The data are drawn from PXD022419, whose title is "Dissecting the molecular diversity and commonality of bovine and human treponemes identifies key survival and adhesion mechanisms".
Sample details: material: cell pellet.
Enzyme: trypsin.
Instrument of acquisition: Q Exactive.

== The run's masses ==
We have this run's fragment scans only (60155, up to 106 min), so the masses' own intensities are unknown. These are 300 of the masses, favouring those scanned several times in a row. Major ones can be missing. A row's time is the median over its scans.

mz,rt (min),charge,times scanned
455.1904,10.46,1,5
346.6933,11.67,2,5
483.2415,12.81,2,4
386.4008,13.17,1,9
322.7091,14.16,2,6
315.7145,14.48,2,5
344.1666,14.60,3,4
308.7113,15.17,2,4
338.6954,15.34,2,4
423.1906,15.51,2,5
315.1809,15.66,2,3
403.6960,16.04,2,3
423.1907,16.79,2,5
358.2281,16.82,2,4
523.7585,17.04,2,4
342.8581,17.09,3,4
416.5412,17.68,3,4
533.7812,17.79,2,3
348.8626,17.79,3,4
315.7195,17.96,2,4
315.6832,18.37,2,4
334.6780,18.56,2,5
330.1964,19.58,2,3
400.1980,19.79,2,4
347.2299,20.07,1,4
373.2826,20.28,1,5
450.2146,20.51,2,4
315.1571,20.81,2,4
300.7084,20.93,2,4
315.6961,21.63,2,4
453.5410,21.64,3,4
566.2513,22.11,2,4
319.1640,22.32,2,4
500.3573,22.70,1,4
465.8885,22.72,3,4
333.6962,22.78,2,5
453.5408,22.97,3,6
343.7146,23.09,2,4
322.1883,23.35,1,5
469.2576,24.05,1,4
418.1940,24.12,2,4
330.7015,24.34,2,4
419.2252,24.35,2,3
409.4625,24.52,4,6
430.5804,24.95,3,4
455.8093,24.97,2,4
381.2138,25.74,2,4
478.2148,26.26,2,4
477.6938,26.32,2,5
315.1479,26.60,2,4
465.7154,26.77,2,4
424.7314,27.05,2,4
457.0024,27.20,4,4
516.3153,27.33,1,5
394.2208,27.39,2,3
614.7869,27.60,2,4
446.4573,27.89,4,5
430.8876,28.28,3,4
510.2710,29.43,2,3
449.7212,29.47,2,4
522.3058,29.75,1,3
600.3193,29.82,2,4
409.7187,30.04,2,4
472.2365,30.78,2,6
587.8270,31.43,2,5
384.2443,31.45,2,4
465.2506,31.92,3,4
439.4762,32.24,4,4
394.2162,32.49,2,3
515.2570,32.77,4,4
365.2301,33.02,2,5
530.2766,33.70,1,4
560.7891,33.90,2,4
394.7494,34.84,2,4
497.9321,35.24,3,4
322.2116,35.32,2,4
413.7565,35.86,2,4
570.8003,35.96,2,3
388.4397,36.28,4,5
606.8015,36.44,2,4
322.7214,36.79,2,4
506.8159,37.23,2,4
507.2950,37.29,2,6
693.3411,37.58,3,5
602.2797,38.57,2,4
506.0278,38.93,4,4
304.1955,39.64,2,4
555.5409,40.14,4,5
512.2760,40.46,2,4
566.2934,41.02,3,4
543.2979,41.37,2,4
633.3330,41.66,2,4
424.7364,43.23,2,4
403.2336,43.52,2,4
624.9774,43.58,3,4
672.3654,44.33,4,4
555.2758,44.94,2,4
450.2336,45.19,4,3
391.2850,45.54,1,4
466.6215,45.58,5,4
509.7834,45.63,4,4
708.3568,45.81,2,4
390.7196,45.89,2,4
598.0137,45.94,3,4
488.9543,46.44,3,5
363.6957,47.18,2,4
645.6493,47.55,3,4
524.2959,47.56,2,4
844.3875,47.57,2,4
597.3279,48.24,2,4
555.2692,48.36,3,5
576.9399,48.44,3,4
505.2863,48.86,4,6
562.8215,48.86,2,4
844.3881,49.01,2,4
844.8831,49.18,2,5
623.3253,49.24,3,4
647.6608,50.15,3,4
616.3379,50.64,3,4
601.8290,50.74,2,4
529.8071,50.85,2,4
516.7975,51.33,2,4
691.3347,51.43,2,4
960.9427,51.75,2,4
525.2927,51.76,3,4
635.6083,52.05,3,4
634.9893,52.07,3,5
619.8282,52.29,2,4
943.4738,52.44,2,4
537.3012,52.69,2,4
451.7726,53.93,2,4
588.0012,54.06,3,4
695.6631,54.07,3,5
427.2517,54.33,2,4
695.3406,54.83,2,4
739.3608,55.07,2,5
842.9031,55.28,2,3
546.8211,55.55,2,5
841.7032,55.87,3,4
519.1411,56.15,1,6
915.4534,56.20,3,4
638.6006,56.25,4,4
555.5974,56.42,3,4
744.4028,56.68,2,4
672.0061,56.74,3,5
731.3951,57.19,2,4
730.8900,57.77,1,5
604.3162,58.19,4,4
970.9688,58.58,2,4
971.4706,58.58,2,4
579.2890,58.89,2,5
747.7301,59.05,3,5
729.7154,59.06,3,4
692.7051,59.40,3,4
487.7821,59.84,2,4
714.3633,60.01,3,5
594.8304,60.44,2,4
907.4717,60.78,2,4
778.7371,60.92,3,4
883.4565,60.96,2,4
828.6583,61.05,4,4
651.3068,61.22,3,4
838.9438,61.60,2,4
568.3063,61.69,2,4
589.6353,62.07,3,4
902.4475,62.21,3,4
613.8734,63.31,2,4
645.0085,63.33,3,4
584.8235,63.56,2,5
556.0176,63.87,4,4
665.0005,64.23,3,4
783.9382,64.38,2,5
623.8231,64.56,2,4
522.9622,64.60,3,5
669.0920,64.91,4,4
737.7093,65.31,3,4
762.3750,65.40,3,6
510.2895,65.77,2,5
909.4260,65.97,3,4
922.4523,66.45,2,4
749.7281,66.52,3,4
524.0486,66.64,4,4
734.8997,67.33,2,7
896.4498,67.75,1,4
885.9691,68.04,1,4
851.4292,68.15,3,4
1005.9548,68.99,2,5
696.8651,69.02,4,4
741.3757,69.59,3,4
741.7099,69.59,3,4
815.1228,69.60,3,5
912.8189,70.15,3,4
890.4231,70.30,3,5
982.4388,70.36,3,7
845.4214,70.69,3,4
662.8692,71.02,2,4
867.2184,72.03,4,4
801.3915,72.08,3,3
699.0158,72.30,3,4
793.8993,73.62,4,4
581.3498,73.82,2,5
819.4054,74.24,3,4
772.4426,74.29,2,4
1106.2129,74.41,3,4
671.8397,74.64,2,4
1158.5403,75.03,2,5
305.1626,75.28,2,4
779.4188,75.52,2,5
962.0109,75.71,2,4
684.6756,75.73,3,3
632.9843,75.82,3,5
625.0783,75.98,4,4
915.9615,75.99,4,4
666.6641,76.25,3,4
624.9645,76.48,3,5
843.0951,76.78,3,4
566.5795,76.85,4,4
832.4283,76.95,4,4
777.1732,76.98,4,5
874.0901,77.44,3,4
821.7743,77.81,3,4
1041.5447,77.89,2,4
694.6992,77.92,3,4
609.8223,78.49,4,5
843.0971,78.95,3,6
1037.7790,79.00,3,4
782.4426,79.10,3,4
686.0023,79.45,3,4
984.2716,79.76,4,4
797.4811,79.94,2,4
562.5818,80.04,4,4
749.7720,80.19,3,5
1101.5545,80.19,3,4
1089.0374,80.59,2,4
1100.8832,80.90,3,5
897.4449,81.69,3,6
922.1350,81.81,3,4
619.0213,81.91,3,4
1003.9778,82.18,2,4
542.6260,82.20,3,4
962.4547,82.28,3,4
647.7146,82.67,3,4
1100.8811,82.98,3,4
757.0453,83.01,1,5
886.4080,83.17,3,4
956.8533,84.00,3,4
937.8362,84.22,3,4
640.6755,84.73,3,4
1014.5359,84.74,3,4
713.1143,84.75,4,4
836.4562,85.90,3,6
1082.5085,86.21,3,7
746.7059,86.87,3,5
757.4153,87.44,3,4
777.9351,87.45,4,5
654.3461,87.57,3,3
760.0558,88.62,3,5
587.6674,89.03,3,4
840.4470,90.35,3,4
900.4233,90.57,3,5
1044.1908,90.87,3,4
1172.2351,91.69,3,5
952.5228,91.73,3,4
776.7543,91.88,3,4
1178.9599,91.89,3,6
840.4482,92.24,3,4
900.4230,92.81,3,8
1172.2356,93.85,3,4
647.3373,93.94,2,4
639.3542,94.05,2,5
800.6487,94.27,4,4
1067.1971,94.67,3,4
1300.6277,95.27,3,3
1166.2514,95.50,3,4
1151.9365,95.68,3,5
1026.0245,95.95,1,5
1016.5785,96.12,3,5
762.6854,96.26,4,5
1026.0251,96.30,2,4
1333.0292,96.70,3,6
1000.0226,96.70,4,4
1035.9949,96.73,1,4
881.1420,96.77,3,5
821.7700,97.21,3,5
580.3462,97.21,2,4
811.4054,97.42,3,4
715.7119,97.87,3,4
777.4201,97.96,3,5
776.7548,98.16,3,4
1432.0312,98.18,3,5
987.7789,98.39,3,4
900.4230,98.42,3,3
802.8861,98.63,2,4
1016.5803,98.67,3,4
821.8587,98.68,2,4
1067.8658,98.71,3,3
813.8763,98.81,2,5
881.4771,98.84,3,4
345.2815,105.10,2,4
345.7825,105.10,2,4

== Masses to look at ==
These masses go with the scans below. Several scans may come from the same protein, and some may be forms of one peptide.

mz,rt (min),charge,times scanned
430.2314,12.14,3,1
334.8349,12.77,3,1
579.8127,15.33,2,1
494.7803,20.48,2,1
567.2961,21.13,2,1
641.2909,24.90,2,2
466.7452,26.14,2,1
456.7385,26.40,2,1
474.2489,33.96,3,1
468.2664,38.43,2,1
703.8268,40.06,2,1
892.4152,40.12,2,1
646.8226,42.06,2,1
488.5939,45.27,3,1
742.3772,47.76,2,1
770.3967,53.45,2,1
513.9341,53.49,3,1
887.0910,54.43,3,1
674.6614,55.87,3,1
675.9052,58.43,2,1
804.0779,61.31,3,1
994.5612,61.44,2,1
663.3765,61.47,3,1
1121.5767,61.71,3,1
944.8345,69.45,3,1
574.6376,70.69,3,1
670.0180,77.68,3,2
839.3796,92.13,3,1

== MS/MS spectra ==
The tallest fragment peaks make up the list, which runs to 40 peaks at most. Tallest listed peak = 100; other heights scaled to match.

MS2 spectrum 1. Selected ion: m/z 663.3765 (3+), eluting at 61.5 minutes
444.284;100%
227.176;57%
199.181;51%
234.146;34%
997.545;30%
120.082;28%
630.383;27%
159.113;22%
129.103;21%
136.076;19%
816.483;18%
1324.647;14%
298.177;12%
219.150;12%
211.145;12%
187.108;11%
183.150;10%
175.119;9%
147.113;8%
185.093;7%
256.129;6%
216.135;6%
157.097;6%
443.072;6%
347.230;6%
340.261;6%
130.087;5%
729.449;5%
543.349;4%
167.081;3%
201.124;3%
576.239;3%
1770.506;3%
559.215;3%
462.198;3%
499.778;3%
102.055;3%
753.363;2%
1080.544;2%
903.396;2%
Call: ILLPSYNNTGVSVSVPLSK, 99%
Annotated peaks: 147.113 -> y1, 234.146 -> y2, 347.230 -> y3, 444.284 -> y4, 543.349 -> y5, 630.383 -> y6, 729.449 -> y7, 816.483 -> y8, 227.176 -> b2, 340.261 -> b3, 129.103 -> y1-H2O, 130.087 -> y1-NH3, 216.135 -> y2-H2O, 199.181 -> a2, 157.097 -> internal-GV, 159.113 -> internal-VS-CO, 167.081 -> internal-PS-H2O, 183.150 -> internal-LP-CO, 185.093 -> internal-PS, 187.108 -> internal-VS, 201.124 -> internal-LS, 211.145 -> internal-LP, 298.177 -> internal-LPS, 462.198 -> internal-PSYN, 576.239 -> internal-PSYNN, 136.076 -> imm. Y

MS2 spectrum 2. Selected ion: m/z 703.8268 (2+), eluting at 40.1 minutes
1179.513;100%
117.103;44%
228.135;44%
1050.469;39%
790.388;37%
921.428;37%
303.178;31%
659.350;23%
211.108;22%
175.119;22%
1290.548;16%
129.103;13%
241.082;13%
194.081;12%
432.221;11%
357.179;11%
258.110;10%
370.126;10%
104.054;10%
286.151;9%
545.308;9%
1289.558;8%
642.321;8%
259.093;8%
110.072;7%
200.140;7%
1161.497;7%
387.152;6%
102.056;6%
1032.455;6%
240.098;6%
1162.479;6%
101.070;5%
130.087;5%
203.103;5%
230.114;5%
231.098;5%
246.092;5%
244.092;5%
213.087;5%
Call: VQEEMMNLEQR, 99%
Annotated peaks: 175.119 -> y1, 303.178 -> y2, 432.221 -> y3, 545.308 -> y4, 659.350 -> y5, 790.388 -> y6, 921.428 -> y7, 1050.469 -> y8, 1179.513 -> y9, 228.135 -> b2, 357.179 -> b3, 286.151 -> y2-NH3, 642.321 -> y5-NH3, 1032.455 -> y8-H2O, 1161.497 -> y9-H2O, 1162.479 -> y9-NH3, 1289.558 -> y10-H2O, 1290.548 -> y10-NH3, 211.108 -> b2-NH3, 200.140 -> a2, 230.114 -> internal-QE-CO, 231.098 -> internal-EE-CO, 240.098 -> internal-QE-H2O, 241.082 -> internal-EE-H2O, 246.092 -> internal-MN, 258.110 -> internal-QE, 259.093 -> internal-EE, 387.152 -> internal-QEE, 101.070 -> imm. Q, 102.056 -> imm. E, 104.054 -> imm. M

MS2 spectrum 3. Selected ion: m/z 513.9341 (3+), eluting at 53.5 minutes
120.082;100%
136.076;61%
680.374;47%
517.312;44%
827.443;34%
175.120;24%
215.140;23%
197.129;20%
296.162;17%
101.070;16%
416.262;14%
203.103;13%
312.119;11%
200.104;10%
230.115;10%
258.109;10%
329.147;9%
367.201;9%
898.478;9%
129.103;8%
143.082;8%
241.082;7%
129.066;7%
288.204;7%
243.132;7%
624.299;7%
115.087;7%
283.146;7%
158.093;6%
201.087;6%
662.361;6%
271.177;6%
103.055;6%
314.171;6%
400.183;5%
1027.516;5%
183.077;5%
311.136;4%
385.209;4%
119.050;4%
Call: EIAAQEAFYTQLR, 99%
Annotated peaks: 175.120 -> y1, 288.204 -> y2, 416.262 -> y3, 517.312 -> y4, 680.374 -> y5, 827.443 -> y6, 898.478 -> y7, 1027.516 -> y8, 243.132 -> b2, 314.171 -> b3, 385.209 -> b4, 158.093 -> y1-NH3, 271.177 -> y2-NH3, 662.361 -> y5-H2O, 296.162 -> b3-H2O, 367.201 -> b4-H2O, 624.299 -> b6-H2O, 215.140 -> a2, 115.087 -> internal-AA-CO, 143.082 -> internal-AA, 183.077 -> internal-EA-H2O, 200.104 -> internal-AQ, 201.087 -> internal-EA, 230.115 -> internal-TQ, 258.109 -> internal-QE, 311.136 -> internal-AQE-H2O, 329.147 -> internal-AQE, 400.183 -> internal-AAQE, 101.070 -> imm. Q, 120.082 -> imm. F, 136.076 -> imm. Y

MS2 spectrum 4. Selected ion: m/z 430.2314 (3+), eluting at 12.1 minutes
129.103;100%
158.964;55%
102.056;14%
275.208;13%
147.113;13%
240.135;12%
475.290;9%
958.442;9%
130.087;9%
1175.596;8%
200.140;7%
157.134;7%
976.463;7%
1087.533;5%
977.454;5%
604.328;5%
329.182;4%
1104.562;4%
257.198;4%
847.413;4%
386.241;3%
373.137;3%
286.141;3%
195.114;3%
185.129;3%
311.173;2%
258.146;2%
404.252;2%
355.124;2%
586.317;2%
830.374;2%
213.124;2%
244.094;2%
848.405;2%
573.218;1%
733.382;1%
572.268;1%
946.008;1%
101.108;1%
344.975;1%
Call: LAKENEEAEKK, 99%
Annotated peaks: 147.113 -> y1, 275.208 -> y2, 404.252 -> y3, 475.290 -> y4, 604.328 -> y5, 733.382 -> y6, 847.413 -> y7, 976.463 -> y8, 1104.562 -> y9, 1175.596 -> y10, 185.129 -> b2, 129.103 -> y1-H2O, 130.087 -> y1-NH3, 257.198 -> y2-H2O, 386.241 -> y3-H2O, 586.317 -> y5-H2O, 1087.533 -> y9-NH3, 213.124 -> b4-NH3²⁺, 157.134 -> a2, 311.173 -> internal-AKE-H2O, 329.182 -> internal-AKE, 355.124 -> internal-ENE-H2O, 373.137 -> internal-ENE, 101.108 -> imm. K, 102.056 -> imm. E

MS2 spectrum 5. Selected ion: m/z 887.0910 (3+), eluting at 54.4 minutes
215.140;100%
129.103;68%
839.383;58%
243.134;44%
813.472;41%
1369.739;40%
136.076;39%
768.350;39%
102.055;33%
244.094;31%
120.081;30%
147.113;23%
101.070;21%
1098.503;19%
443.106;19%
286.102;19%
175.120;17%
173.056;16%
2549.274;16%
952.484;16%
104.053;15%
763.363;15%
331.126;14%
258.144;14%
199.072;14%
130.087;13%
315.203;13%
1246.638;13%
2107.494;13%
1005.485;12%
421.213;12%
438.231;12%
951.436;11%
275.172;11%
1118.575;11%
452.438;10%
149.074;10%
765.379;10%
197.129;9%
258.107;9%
Call: LEN(deam)GAVYKEIQMQSDIASNEYQK, 80%; or something else, 20%
Annotated peaks: 147.113 -> y1, 275.172 -> y2, 438.231 -> y3, 768.350 -> y6, 839.383 -> y7, 952.484 -> y8, 243.134 -> b2, 1005.485 -> b9, 1118.575 -> b10, 1246.638 -> b11, 129.103 -> y1-H2O, 130.087 -> y1-NH3, 258.144 -> y2-NH3, 421.213 -> y3-NH3, 215.140 -> a2, 173.056 -> internal-N(deam)G, 244.094 -> internal-NE, 331.126 -> internal-QSD, 101.070 -> imm. Q, 102.055 -> imm. E, 104.053 -> imm. M, 136.076 -> imm. Y

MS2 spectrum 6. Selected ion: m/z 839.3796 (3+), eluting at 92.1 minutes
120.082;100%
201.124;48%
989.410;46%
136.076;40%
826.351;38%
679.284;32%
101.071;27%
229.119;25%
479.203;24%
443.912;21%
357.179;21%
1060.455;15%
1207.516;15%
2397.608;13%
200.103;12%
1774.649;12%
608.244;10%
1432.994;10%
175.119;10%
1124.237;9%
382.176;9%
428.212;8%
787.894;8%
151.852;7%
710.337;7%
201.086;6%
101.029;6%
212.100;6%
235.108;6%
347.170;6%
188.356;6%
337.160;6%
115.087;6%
Call: DLQAAEFSFQTAFAYFAESC(cam)GR, 99%
Annotated peaks: 175.119 -> y1, 479.203 -> y4, 608.244 -> y5, 679.284 -> y6, 826.351 -> y7, 989.410 -> y8, 1060.455 -> y9, 1207.516 -> y10, 229.119 -> b2, 357.179 -> b3, 428.212 -> b4, 201.124 -> a2, 200.103 -> internal-QA, 201.086 -> internal-AE, 235.108 -> internal-FS, 382.176 -> internal-FSF, 101.071 -> imm. Q, 120.082 -> imm. F, 136.076 -> imm. Y

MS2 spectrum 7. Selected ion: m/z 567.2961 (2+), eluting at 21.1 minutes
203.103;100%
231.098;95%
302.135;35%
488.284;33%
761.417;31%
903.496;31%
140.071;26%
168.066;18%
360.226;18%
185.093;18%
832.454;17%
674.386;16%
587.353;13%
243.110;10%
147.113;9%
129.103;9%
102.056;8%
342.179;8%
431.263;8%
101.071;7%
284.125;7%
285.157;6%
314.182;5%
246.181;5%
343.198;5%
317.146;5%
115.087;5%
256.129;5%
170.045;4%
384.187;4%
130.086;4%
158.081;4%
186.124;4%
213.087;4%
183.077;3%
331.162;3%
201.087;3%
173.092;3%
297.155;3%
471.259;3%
Call: TEAASSVGANVK, 99%
Annotated peaks: 147.113 -> y1, 246.181 -> y2, 360.226 -> y3, 431.263 -> y4, 488.284 -> y5, 587.353 -> y6, 674.386 -> y7, 761.417 -> y8, 832.454 -> y9, 903.496 -> y10, 231.098 -> b2, 302.135 -> b3, 129.103 -> y1-H2O, 130.086 -> y1-NH3, 343.198 -> y3-NH3, 471.259 -> y5-NH3, 213.087 -> b2-H2O, 284.125 -> b3-H2O, 203.103 -> a2, 173.092 -> internal-EA-CO, 183.077 -> internal-EA-H2O, 201.087 -> internal-EA, 243.110 -> internal-GAN, 285.157 -> internal-ANV, 317.146 -> internal-AASS, 331.162 -> internal-SSVG, 342.179 -> internal-VGAN, 102.056 -> imm. E

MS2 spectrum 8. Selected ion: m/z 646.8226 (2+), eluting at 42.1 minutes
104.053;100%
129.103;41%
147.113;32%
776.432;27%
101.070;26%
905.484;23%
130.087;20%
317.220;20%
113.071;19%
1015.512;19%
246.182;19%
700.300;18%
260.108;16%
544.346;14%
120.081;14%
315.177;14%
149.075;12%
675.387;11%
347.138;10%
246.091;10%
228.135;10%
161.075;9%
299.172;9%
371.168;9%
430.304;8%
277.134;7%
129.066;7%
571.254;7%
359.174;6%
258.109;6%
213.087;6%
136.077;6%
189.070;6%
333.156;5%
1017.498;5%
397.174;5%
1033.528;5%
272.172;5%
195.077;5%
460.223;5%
Call: AGMQETMNLAVK, 99%
Annotated peaks: 147.113 -> y1, 246.182 -> y2, 317.220 -> y3, 430.304 -> y4, 544.346 -> y5, 675.387 -> y6, 776.432 -> y7, 905.484 -> y8, 129.066 -> b2, 260.108 -> b3, 129.103 -> y1-H2O, 130.087 -> y1-NH3, 101.070 -> a2, 161.075 -> internal-GM-CO, 189.070 -> internal-GM, 228.135 -> internal-NL, 246.091 -> internal-MN, 258.109 -> internal-QE, 299.172 -> internal-NLA, 347.138 -> internal-TMN, 359.174 -> internal-MNL, 460.223 -> internal-TMNL, 104.053 -> imm. M

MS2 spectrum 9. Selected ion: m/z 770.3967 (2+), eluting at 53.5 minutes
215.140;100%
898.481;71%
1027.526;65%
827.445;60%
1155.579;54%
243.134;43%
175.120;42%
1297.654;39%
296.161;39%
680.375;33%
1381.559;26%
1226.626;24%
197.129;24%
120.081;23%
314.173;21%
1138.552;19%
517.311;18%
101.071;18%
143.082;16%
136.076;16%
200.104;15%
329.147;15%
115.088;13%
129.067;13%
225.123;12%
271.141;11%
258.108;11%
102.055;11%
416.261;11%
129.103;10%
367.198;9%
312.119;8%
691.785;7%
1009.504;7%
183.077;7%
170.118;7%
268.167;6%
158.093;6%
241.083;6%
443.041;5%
Same neutral mass as scan 3, in a different charge state and at about the same time. Shared peaks include that scan's b3, y1, y3, y4, y5, y6, y7 and y8.
Call: EIAAQEAFYTQLR, 99%
Annotated peaks: 175.120 -> y1, 416.261 -> y3, 517.311 -> y4, 680.375 -> y5, 827.445 -> y6, 898.481 -> y7, 1027.526 -> y8, 1155.579 -> y9, 1226.626 -> y10, 1297.654 -> y11, 243.134 -> b2, 314.173 -> b3, 158.093 -> y1-NH3, 1009.504 -> y8-H2O, 1138.552 -> y9-NH3, 225.123 -> b2-H2O, 296.161 -> b3-H2O, 367.198 -> b4-H2O, 102.055 -> a1, 215.140 -> a2, 115.088 -> internal-AA-CO, 143.082 -> internal-AA, 200.104 -> internal-AQ, 258.108 -> internal-QE, 271.141 -> internal-AAQ, 329.147 -> internal-AQE, 101.071 -> imm. Q, 120.081 -> imm. F, 136.076 -> imm. Y

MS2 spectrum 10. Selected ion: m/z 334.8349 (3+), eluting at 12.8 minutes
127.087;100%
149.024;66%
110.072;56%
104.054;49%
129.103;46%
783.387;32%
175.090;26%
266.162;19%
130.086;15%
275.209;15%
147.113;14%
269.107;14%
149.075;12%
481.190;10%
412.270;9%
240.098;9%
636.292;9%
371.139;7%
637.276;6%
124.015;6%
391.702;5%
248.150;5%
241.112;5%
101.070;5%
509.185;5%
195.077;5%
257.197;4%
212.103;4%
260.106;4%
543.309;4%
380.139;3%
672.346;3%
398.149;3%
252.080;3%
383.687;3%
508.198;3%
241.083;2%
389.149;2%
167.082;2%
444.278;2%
Call: AMQEMHKK, 99%
Annotated peaks: 147.113 -> y1, 275.209 -> y2, 412.270 -> y3, 543.309 -> y4, 672.346 -> y5, 129.103 -> y1-H2O, 130.086 -> y1-NH3, 257.197 -> y2-H2O, 783.387 -> y6-NH3, 391.702 -> y6-H2O²⁺, 175.090 -> a2, 371.139 -> internal-MQE-H2O, 380.139 -> internal-EMH-H2O, 389.149 -> internal-MQE, 398.149 -> internal-EMH, 101.070 -> imm. Q, 104.054 -> imm. M, 110.072 -> imm. H

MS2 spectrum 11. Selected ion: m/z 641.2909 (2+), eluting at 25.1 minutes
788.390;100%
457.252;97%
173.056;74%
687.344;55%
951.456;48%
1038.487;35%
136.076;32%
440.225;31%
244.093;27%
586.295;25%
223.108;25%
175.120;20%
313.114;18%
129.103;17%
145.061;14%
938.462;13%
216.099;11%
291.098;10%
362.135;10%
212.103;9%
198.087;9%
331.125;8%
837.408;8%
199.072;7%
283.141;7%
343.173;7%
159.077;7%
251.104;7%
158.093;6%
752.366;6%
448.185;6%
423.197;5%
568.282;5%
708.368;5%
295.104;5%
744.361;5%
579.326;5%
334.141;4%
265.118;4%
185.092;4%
Call: DGASYTTEPNAR, 99%
Annotated peaks: 175.120 -> y1, 457.252 -> y4, 586.295 -> y5, 687.344 -> y6, 788.390 -> y7, 951.456 -> y8, 1038.487 -> y9, 173.056 -> b2, 244.093 -> b3, 331.125 -> b4, 158.093 -> y1-NH3, 343.173 -> y3-NH3, 440.225 -> y4-NH3, 568.282 -> y5-H2O, 313.114 -> b4-H2O, 145.061 -> a2, 216.099 -> a3, 159.077 -> internal-AS, 212.103 -> internal-PN, 223.108 -> internal-SY-CO, 251.104 -> internal-SY, 265.118 -> internal-YT, 283.141 -> internal-PNA, 136.076 -> imm. Y

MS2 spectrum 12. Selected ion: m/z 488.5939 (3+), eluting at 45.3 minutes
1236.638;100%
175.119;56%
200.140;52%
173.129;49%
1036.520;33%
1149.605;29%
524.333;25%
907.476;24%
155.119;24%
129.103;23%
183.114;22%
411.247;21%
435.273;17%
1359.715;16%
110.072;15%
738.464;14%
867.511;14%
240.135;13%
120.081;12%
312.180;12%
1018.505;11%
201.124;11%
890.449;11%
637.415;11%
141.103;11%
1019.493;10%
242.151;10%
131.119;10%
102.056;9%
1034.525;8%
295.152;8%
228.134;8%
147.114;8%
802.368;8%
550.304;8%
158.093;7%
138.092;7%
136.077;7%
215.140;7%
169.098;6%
Call: NLSIENSRDFLR, 99%
Annotated peaks: 175.119 -> y1, 435.273 -> y3, 550.304 -> y4, 907.476 -> y7, 1036.520 -> y8, 1149.605 -> y9, 1236.638 -> y10, 228.134 -> b2, 158.093 -> y1-NH3, 890.449 -> y7-NH3, 1018.505 -> y8-H2O, 1019.493 -> y8-NH3, 200.140 -> a2, 173.129 -> internal-LS-CO, 183.114 -> internal-LS-H2O, 201.124 -> internal-LS, 102.056 -> imm. E, 120.081 -> imm. F
Likely also present: LQKPAAC(cam)NSIETLLVHR [z=4] - 242.151 -> b2, 312.180 -> y2, 411.247 -> y3, 524.333 -> y4, 637.415 -> y5, 738.464 -> y6, 867.511 -> y7

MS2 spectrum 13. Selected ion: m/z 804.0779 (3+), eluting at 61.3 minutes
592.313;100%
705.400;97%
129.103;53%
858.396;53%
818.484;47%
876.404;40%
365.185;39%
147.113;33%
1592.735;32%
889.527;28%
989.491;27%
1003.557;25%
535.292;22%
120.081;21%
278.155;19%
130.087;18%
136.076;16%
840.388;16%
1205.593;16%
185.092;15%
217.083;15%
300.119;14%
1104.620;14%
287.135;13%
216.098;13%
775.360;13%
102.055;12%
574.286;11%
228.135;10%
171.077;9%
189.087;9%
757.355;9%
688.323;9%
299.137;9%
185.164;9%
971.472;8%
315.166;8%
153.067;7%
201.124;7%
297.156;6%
Call: KTEGSAGGSTISETTNAILGGLSMK, 99%
Annotated peaks: 147.113 -> y1, 278.155 -> y2, 365.185 -> y3, 535.292 -> y5, 592.313 -> y6, 705.400 -> y7, 818.484 -> y8, 889.527 -> y9, 1003.557 -> y10, 1104.620 -> y11, 574.286 -> b6, 688.323 -> b8, 775.360 -> b9, 876.404 -> b10, 989.491 -> b11, 1592.735 -> b17, 129.103 -> y1-H2O, 130.087 -> y1-NH3, 757.355 -> b9-H2O, 858.396 -> b10-H2O, 971.472 -> b11-H2O, 171.077 -> internal-ST-H2O, 189.087 -> internal-ST, 201.124 -> internal-IS, 216.098 -> internal-TN, 217.083 -> internal-SE, 228.135 -> internal-LGG, 287.135 -> internal-TNA, 315.166 -> internal-GGLS, 102.055 -> imm. E

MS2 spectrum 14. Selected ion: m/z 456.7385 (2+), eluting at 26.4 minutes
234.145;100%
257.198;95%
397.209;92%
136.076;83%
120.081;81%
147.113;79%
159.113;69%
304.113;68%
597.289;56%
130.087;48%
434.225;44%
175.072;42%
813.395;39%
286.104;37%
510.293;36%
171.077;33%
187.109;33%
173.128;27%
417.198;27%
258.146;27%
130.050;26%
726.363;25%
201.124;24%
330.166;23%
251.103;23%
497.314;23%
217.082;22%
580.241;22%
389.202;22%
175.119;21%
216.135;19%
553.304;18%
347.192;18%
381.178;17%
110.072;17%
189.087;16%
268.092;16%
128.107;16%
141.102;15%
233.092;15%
Call: VSTDIYSK, 99%
Annotated peaks: 147.113 -> y1, 234.145 -> y2, 397.209 -> y3, 510.293 -> y4, 726.363 -> y6, 813.395 -> y7, 187.109 -> b2, 130.087 -> y1-NH3, 216.135 -> y2-H2O, 159.113 -> a2, 171.077 -> internal-ST-H2O, 189.087 -> internal-ST, 217.082 -> internal-TD, 233.092 -> internal-YS-H2O, 251.103 -> internal-YS, 286.104 -> internal-STD-H2O, 304.113 -> internal-STD, 330.166 -> internal-TDI, 417.198 -> internal-STDI, 136.076 -> imm. Y

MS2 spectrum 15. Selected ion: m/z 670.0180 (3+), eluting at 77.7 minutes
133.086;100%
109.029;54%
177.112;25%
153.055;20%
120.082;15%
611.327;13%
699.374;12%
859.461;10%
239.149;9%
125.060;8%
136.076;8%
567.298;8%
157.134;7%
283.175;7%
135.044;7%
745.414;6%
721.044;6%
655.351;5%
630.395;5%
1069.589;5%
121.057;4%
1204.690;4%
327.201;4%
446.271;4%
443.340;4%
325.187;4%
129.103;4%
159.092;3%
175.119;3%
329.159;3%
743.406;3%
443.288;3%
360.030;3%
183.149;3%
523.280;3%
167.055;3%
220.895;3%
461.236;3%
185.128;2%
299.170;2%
Call: ALNFMFTNPLNDAIITGR, 90%
Annotated peaks: 175.119 -> y1, 446.271 -> y4, 630.395 -> y6, 745.414 -> y7, 859.461 -> y8, 1069.589 -> y10, 185.128 -> b2, 299.170 -> b3, 157.134 -> a2, 120.082 -> imm. F

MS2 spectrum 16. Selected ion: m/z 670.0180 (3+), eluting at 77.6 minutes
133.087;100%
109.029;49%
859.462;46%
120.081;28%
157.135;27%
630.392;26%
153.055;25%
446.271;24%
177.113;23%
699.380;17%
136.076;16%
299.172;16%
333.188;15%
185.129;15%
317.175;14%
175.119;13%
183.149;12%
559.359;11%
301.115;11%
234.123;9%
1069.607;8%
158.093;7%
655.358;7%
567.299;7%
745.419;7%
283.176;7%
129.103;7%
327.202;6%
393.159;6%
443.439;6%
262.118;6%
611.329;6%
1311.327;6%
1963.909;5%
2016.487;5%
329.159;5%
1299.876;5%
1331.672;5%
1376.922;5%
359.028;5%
The same precursor as scan 15 and at about the same time. The peaks in common include that scan's b2, b3, y1, y4, y6, y7, y8 and y10.
Call: ALNFMFTNPLNDAIITGR, 99%
Annotated peaks: 175.119 -> y1, 333.188 -> y3, 446.271 -> y4, 559.359 -> y5, 630.392 -> y6, 745.419 -> y7, 859.462 -> y8, 1069.607 -> y10, 185.129 -> b2, 299.172 -> b3, 158.093 -> y1-NH3, 157.135 -> a2, 301.115 -> internal-NDA, 393.159 -> internal-NFM, 120.081 -> imm. F

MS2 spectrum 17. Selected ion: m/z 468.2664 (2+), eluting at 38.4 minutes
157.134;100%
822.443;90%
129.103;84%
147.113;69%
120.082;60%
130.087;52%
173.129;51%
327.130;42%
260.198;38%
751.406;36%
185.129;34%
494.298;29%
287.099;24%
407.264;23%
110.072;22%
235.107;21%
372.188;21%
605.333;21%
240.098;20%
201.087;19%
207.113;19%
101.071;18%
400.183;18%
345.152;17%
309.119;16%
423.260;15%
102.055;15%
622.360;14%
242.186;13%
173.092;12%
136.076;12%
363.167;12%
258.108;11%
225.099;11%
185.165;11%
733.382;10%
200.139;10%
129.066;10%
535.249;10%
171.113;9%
Call: LAEQSFLK, 50%; or LAEQSFIK, 50%
Mass alone cannot separate the I and L versions.
Annotated peaks under the best match: 147.113 -> y1, 260.198 -> y2, 407.264 -> y3, 494.298 -> y4, 622.360 -> y5, 751.406 -> y6, 822.443 -> y7, 185.129 -> b2, 129.103 -> y1-H2O, 130.087 -> y1-NH3, 242.186 -> y2-H2O, 605.333 -> y5-NH3, 733.382 -> y6-H2O, 157.134 -> a2, 173.092 -> internal-AE-CO, 201.087 -> internal-AE, 207.113 -> internal-SF-CO, 235.107 -> internal-SF, 240.098 -> internal-EQ-H2O, 258.108 -> internal-EQ, 363.167 -> internal-QSF, 101.071 -> imm. Q, 102.055 -> imm. E, 120.082 -> imm. F

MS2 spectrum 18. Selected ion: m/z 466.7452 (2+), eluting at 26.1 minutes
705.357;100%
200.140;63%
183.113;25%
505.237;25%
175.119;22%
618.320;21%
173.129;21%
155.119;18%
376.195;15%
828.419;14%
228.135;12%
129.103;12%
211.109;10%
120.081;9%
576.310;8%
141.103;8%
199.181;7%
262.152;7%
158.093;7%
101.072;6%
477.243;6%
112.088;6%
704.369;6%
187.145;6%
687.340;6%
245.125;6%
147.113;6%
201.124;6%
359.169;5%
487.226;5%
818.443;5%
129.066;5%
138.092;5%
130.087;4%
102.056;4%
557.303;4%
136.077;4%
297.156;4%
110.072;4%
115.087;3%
Relative to scan 12, the neutral mass is about 531.28 Da lighter. Recurring here: that scan's b2 and y1. Moved by the same mass: that scan's y7 to 376.195 (y3 here), y8 to 505.237 (y4 here), y9 to 618.320 (y5 here), y10 to 705.357 (y6 here).
Call: NLSIENSR, 99%
Annotated peaks: 175.119 -> y1, 262.152 -> y2, 376.195 -> y3, 505.237 -> y4, 618.320 -> y5, 705.357 -> y6, 818.443 -> y7, 228.135 -> b2, 557.303 -> b5, 158.093 -> y1-NH3, 245.125 -> y2-NH3, 359.169 -> y3-NH3, 487.226 -> y4-H2O, 687.340 -> y6-H2O, 211.109 -> b2-NH3, 297.156 -> b3-H2O, 200.140 -> a2, 173.129 -> internal-LS-CO, 183.113 -> internal-LS-H2O, 201.124 -> internal-LS, 102.056 -> imm. E, 112.088 -> imm. R-NH3

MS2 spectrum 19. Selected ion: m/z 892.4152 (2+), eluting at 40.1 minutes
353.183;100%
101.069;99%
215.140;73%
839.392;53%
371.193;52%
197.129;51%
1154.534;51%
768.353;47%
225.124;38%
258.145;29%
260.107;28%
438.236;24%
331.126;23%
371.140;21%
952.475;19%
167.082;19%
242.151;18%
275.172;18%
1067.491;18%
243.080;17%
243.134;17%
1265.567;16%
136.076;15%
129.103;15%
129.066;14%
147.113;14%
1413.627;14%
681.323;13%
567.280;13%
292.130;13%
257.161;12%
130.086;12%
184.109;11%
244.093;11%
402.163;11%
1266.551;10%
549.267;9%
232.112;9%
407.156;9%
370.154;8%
Call: EIQMQSDIASNEYQK, 99%
Annotated peaks: 147.113 -> y1, 275.172 -> y2, 438.236 -> y3, 567.280 -> y4, 681.323 -> y5, 768.353 -> y6, 839.392 -> y7, 952.475 -> y8, 1154.534 -> y10, 1413.627 -> y12, 243.134 -> b2, 371.193 -> b3, 129.103 -> y1-H2O, 130.086 -> y1-NH3, 257.161 -> y2-H2O, 258.145 -> y2-NH3, 549.267 -> y4-H2O, 1265.567 -> y11-NH3, 225.124 -> b2-H2O, 353.183 -> b3-H2O, 215.140 -> a2, 232.112 -> internal-QM-CO, 242.151 -> internal-IQ, 244.093 -> internal-NE, 260.107 -> internal-QM, 292.130 -> internal-YQ, 331.126 -> internal-QSD, 402.163 -> internal-ASNE, 407.156 -> internal-NEY, 136.076 -> imm. Y

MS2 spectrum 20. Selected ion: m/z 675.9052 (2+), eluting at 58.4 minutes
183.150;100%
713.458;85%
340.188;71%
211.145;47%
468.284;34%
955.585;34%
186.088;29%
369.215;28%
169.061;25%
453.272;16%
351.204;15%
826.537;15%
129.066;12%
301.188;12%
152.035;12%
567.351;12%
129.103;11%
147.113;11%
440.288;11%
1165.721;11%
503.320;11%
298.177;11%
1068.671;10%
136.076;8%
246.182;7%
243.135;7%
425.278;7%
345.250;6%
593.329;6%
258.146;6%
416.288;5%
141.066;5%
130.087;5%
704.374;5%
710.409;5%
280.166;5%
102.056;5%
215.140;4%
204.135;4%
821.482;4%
Call: GQPIEIPLSAVVK, 99%
Annotated peaks: 147.113 -> y1, 246.182 -> y2, 345.250 -> y3, 416.288 -> y4, 503.320 -> y5, 713.458 -> y7, 826.537 -> y8, 955.585 -> y9, 1068.671 -> y10, 1165.721 -> y11, 186.088 -> b2, 129.103 -> y1-H2O, 130.087 -> y1-NH3, 169.061 -> b2-NH3, 258.146 -> internal-SAV, 280.166 -> internal-PLS-H2O, 298.177 -> internal-PLS, 340.188 -> internal-PIE, 369.215 -> internal-PLSA, 453.272 -> internal-PIEI, 468.284 -> internal-PLSAV, 567.351 -> internal-PLSAVV, 102.056 -> imm. E

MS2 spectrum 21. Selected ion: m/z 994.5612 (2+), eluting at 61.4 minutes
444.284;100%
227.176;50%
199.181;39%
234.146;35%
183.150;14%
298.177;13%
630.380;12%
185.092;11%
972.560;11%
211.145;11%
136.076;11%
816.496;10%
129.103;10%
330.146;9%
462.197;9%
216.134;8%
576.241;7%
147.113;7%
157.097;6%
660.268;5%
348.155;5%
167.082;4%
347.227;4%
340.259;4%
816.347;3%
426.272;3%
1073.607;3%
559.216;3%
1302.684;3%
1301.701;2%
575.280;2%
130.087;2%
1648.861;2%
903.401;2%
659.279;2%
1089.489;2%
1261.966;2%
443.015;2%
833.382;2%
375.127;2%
Same neutral mass as scan 1, in a different charge state and at about the same time. Shared peaks include that scan's b2, b3, y1, y2, y3, y4, y6 and y8.
Call: ILLPSYNNTGVSVSVPLSK, 99%
Annotated peaks: 147.113 -> y1, 234.146 -> y2, 347.227 -> y3, 444.284 -> y4, 630.380 -> y6, 816.496 -> y8, 972.560 -> y10, 1073.607 -> y11, 1301.701 -> y13, 1648.861 -> y16, 227.176 -> b2, 340.259 -> b3, 129.103 -> y1-H2O, 130.087 -> y1-NH3, 216.134 -> y2-H2O, 426.272 -> y4-H2O, 199.181 -> a2, 157.097 -> internal-GV, 167.082 -> internal-PS-H2O, 183.150 -> internal-LP-CO, 185.092 -> internal-PS, 211.145 -> internal-LP, 298.177 -> internal-LPS, 330.146 -> internal-PSY-H2O, 348.155 -> internal-PSY, 462.197 -> internal-PSYN, 576.241 -> internal-PSYNN, 136.076 -> imm. Y

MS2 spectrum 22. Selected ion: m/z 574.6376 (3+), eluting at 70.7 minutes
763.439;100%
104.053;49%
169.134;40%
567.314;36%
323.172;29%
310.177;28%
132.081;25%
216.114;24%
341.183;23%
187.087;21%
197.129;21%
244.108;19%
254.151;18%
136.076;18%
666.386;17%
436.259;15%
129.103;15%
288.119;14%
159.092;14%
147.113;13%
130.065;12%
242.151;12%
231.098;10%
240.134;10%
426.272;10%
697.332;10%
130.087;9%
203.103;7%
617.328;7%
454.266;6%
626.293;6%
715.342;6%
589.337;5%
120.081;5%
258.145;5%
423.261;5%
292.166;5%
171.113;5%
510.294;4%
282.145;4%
Call: GWTEGLALMPVGSIYK, 99%
Annotated peaks: 147.113 -> y1, 310.177 -> y2, 423.261 -> y3, 510.294 -> y4, 567.314 -> y5, 666.386 -> y6, 763.439 -> y7, 244.108 -> b2, 715.342 -> b7, 129.103 -> y1-H2O, 130.087 -> y1-NH3, 292.166 -> y2-H2O, 626.293 -> b6-H2O, 697.332 -> b7-H2O, 216.114 -> a2, 169.134 -> internal-PV-CO, 171.113 -> internal-GL, 197.129 -> internal-PV, 203.103 -> internal-TE-CO, 231.098 -> internal-TE, 240.134 -> internal-GSI-H2O, 242.151 -> internal-GLA, 254.151 -> internal-PVG, 258.145 -> internal-GSI, 288.119 -> internal-TEG, 341.183 -> internal-PVGS, 454.266 -> internal-PVGSI, 617.328 -> internal-PVGSIY, 104.053 -> imm. M, 136.076 -> imm. Y, 159.092 -> imm. W

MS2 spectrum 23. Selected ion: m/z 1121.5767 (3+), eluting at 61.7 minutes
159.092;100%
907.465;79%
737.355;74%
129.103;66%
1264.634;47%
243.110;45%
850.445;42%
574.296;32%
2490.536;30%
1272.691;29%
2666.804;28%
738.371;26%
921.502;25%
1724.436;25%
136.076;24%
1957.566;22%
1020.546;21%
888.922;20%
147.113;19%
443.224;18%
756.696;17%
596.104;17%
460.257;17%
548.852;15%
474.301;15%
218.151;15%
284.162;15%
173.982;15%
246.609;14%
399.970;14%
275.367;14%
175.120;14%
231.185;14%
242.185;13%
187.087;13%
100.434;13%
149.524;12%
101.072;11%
Call: IKNTQNLSSTLAWNQQSAIDELGIYNQNAK, 90%
Annotated peaks: 147.113 -> y1, 218.151 -> y2, 460.257 -> y4, 574.296 -> y5, 737.355 -> y6, 850.445 -> y7, 907.465 -> y8, 1020.546 -> y9, 1264.634 -> y11, 242.185 -> b2, 129.103 -> y1-H2O, 443.224 -> y4-NH3, 284.162 -> b5-H2O²⁺, 243.110 -> internal-QN, 101.072 -> imm. Q, 136.076 -> imm. Y, 159.092 -> imm. W

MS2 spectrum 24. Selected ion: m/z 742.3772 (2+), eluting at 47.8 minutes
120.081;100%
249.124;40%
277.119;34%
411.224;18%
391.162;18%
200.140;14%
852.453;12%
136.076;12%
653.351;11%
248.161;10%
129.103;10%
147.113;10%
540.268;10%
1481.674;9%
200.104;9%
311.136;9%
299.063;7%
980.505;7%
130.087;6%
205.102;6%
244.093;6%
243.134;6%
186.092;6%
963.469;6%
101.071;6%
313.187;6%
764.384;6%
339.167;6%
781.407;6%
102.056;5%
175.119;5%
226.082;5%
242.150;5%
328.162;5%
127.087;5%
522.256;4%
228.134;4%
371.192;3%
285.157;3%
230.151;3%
Call: FENLQAQLEYTK, 99%
Annotated peaks: 147.113 -> y1, 248.161 -> y2, 411.224 -> y3, 540.268 -> y4, 653.351 -> y5, 781.407 -> y6, 852.453 -> y7, 980.505 -> y8, 277.119 -> b2, 391.162 -> b3, 129.103 -> y1-H2O, 130.087 -> y1-NH3, 230.151 -> y2-H2O, 522.256 -> y4-H2O, 764.384 -> y6-NH3, 249.124 -> a2, 200.104 -> internal-QA, 200.140 -> internal-NL-CO, 226.082 -> internal-EN-H2O, 228.134 -> internal-NL, 242.150 -> internal-LQ, 243.134 -> internal-LE, 244.093 -> internal-EN, 313.187 -> internal-LQA, 328.162 -> internal-QAQ, 371.192 -> internal-QLE, 101.071 -> imm. Q, 102.056 -> imm. E, 120.081 -> imm. F, 136.076 -> imm. Y

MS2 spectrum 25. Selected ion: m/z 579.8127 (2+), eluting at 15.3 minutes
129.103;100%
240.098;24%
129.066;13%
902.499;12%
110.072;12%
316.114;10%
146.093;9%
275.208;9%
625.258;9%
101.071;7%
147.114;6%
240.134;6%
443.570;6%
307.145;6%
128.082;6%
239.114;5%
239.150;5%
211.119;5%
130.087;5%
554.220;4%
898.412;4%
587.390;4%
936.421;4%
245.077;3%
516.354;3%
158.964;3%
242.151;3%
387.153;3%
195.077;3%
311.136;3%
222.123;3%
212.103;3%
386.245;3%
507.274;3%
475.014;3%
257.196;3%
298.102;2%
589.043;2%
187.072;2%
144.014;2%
Call: QQADEALQKK, 99%
Annotated peaks: 147.114 -> y1, 275.208 -> y2, 516.354 -> y4, 587.390 -> y5, 902.499 -> y8, 129.103 -> y1-H2O, 130.087 -> y1-NH3, 257.196 -> y2-H2O, 386.245 -> y3-NH3, 507.274 -> y9-NH3²⁺, 239.114 -> b2-H2O, 240.098 -> b2-NH3, 311.136 -> b3-NH3, 554.220 -> b5-H2O, 625.258 -> b6-H2O, 101.071 -> a1, 316.114 -> internal-ADE, 387.153 -> internal-ADEA

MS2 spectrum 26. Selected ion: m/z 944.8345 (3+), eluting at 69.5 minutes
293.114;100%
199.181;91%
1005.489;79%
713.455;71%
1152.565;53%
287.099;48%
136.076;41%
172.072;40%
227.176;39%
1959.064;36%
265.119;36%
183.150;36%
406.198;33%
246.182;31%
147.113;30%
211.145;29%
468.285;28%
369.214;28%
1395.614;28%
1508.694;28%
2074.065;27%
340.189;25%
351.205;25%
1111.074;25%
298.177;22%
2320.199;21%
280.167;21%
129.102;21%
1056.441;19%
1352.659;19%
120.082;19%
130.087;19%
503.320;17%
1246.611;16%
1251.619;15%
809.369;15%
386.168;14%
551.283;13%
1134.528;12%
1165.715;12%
Relative to scan 20, this peptide measures about 1481.69 Da heavier. Recurring here: scan 20's y1, y2, y5, y7 and y11.
Call: LLNGDVFDSSYDRGQPIEIPLSAVVK, 90%
Annotated peaks: 147.113 -> y1, 246.182 -> y2, 503.320 -> y5, 713.455 -> y7, 1165.715 -> y11, 1959.064 -> y18, 2074.065 -> y19, 1111.074 -> y20²⁺, 2320.199 -> y21, 227.176 -> b2, 129.102 -> y1-H2O, 130.087 -> y1-NH3, 199.181 -> a2, 280.167 -> internal-PLS-H2O, 287.099 -> internal-NGD, 298.177 -> internal-PLS, 340.189 -> internal-PIE, 369.214 -> internal-PLSA, 386.168 -> internal-NGDV, 468.285 -> internal-PLSAV, 120.082 -> imm. F, 136.076 -> imm. Y
Likely also present: YELMTVFPVEEEQFK [z=2] - 293.114 -> b2, 406.198 -> b3, 551.283 -> y4, 809.369 -> y6, 1005.489 -> y8, 1152.565 -> y9, 1251.619 -> y10

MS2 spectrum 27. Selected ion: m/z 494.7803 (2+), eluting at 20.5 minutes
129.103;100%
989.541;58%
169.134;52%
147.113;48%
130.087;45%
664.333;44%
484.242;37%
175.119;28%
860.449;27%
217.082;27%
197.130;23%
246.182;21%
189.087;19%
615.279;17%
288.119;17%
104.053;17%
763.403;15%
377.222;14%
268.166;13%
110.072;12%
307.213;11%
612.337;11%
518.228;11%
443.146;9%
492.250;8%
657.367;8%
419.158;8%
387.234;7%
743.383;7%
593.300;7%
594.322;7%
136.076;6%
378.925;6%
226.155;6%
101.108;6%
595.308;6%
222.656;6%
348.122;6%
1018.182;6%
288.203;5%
Call: KPVATDMVK, 99%
Annotated peaks: 147.113 -> y1, 246.182 -> y2, 377.222 -> y3, 492.250 -> y4, 593.300 -> y5, 664.333 -> y6, 763.403 -> y7, 860.449 -> y8, 226.155 -> b2, 612.337 -> b6, 743.383 -> b7, 129.103 -> y1-H2O, 130.087 -> y1-NH3, 307.213 -> b3-H2O, 594.322 -> b6-H2O, 595.308 -> b6-NH3, 101.108 -> a1, 268.166 -> internal-PVA, 288.119 -> internal-ATD, 348.122 -> internal-TDM, 419.158 -> internal-ATDM, 484.242 -> internal-PVATD, 615.279 -> internal-PVATDM, 104.053 -> imm. M

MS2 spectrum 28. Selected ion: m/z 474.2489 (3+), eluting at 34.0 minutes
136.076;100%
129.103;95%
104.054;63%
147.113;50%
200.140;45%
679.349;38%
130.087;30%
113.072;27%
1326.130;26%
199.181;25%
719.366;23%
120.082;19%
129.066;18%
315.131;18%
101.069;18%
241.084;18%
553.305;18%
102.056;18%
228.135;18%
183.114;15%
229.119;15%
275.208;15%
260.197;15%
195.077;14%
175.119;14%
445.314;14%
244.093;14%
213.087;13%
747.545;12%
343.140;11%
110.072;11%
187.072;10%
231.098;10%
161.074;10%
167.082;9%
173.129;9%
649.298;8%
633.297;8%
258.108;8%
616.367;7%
Compared with scan 8, this peptide measures about 128.09 Da heavier. The peaks in common include that scan's b2 and y1. Shifted by that mass: that scan's y3 to 445.314 (y4 here).
Call: AGMQETMNLAVKK, 80%; or something else, 20%
Annotated peaks: 147.113 -> y1, 275.208 -> y2, 445.314 -> y4, 129.066 -> b2, 129.103 -> y1-H2O, 130.087 -> y1-NH3, 102.056 -> imm. E, 104.054 -> imm. M

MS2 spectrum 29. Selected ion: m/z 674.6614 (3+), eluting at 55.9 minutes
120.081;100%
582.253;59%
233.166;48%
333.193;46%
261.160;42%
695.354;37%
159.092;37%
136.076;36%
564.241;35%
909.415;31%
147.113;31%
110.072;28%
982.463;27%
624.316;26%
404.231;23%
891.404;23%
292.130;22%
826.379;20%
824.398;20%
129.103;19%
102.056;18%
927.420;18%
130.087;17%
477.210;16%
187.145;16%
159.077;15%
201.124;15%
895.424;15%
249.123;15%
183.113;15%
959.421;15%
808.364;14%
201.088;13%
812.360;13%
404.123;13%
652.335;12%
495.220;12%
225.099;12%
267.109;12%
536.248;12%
Call: EVEHSPFTLSAEAGYAWK, 99%
Annotated peaks: 147.113 -> y1, 333.193 -> y2, 404.231 -> y3, 624.316 -> y5, 695.354 -> y6, 824.398 -> y7, 895.424 -> y8, 982.463 -> y9, 495.220 -> b4, 582.253 -> b5, 826.379 -> b7, 927.420 -> b8, 129.103 -> y1-H2O, 130.087 -> y1-NH3, 477.210 -> b4-H2O, 564.241 -> b5-H2O, 808.364 -> b7-H2O, 909.415 -> b8-H2O, 102.056 -> a1, 201.124 -> a2, 159.077 -> internal-SA, 201.088 -> internal-AE, 225.099 -> internal-HS, 249.123 -> internal-FT, 267.109 -> internal-EH, 292.130 -> internal-AGY, 110.072 -> imm. H, 120.081 -> imm. F, 136.076 -> imm. Y, 159.092 -> imm. W

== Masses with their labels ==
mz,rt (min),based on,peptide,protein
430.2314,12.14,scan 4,LAKENEEAEKK,fkpA
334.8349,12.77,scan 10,AMQEMHKK,fkpA
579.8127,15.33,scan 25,QQADEALQKK,S46 family peptidase (A0A0B7GRI3)
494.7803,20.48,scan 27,KPVATDMVK,fkpA
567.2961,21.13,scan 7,TEAASSVGANVK,S46 family peptidase (A0A0B7GRI3)
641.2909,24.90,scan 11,DGASYTTEPNAR,S46 family peptidase (A0A0B7GRI3)
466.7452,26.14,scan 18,NLSIENSR,S46 family peptidase (A0A0B7GRI3)
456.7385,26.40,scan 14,VSTDIYSK,S46 family peptidase (A0A0B7GRI3)
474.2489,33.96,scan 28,AGMQETMNLAVKK (uncertain),"Lipopolysaccharide biosynthesis protein (A0AAE6M6M9), if the peptide is right"
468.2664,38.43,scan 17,LAEQSFLK (I or L uncertain),S46 family peptidase (A0A0B7GRI3)
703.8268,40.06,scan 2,VQEEMMNLEQR,Lipopolysaccharide biosynthesis protein (A0AAE6M6M9)
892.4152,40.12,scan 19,EIQMQSDIASNEYQK,S46 family peptidase (A0A0B7GRI3)
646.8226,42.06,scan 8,AGMQETMNLAVK,Lipopolysaccharide biosynthesis protein (A0AAE6M6M9)
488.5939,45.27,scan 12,NLSIENSRDFLR,S46 family peptidase (A0A0B7GRI3)
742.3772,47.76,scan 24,FENLQAQLEYTK,S46 family peptidase (A0A0B7GRI3)
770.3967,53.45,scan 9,EIAAQEAFYTQLR,Lipopolysaccharide biosynthesis protein (A0AAE6M6M9)
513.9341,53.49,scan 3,EIAAQEAFYTQLR,Lipopolysaccharide biosynthesis protein (A0AAE6M6M9)
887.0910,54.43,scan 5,LEN(deam)GAVYKEIQMQSDIASNEYQK (uncertain),"S46 family peptidase (A0A0B7GRI3), if the peptide is right"
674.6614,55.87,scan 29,EVEHSPFTLSAEAGYAWK,S46 family peptidase (A0A0B7GRI3)
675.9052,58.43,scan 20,GQPIEIPLSAVVK,fkpA
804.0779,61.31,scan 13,KTEGSAGGSTISETTNAILGGLSMK,S46 family peptidase (A0A0B7GRI3)
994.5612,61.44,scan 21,ILLPSYNNTGVSVSVPLSK,S46 family peptidase (A0A0B7GRI3)
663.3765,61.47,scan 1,ILLPSYNNTGVSVSVPLSK,S46 family peptidase (A0A0B7GRI3)
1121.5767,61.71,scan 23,IKNTQNLSSTLAWNQQSAIDELGIYNQNAK,S46 family peptidase (A0A0B7GRI3)
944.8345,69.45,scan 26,LLNGDVFDSSYDRGQPIEIPLSAVVK,fkpA
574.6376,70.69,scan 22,GWTEGLALMPVGSIYK,fkpA
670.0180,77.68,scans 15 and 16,ALNFMFTNPLNDAIITGR,Uncharacterized protein (A0A0B7GVG6)
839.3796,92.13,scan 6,DLQAAEFSFQTAFAYFAESC(cam)GR,S46 family peptidase (A0A0B7GRI3)

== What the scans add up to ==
- Scans 1, 6, 7, 11, 12, 13, 14, 17, 18, 19, 21, 23, 24, 25 and 29: 14 peptides of S46 family peptidase (FUT82_12200, A0A0B7GRI3, Treponema phagedenis). These scans cover residues 47-61, 85-135, 149-158, 164-171, 225-246, 272-283, 296-338, 403-432 and 446-457 of its 489 residues. Scan 5 may belong here too.
- Scans 2, 3, 8 and 9: 3 peptides of Lipopolysaccharide biosynthesis protein (FUT82_06845, A0AAE6M6M9, Treponema phagedenis). These scans cover residues 195-206 and 243-266 of its 332 residues. Scan 28 may belong here too.
- Scans 4, 10, 20, 22, 26 and 27: 6 peptides of Peptidyl-prolyl cis-trans isomerase (fkpA, A0A0B7GQY3, Treponema phagedenis). These scans cover residues 110-128, 158-166 and 173-214 of its 259 residues.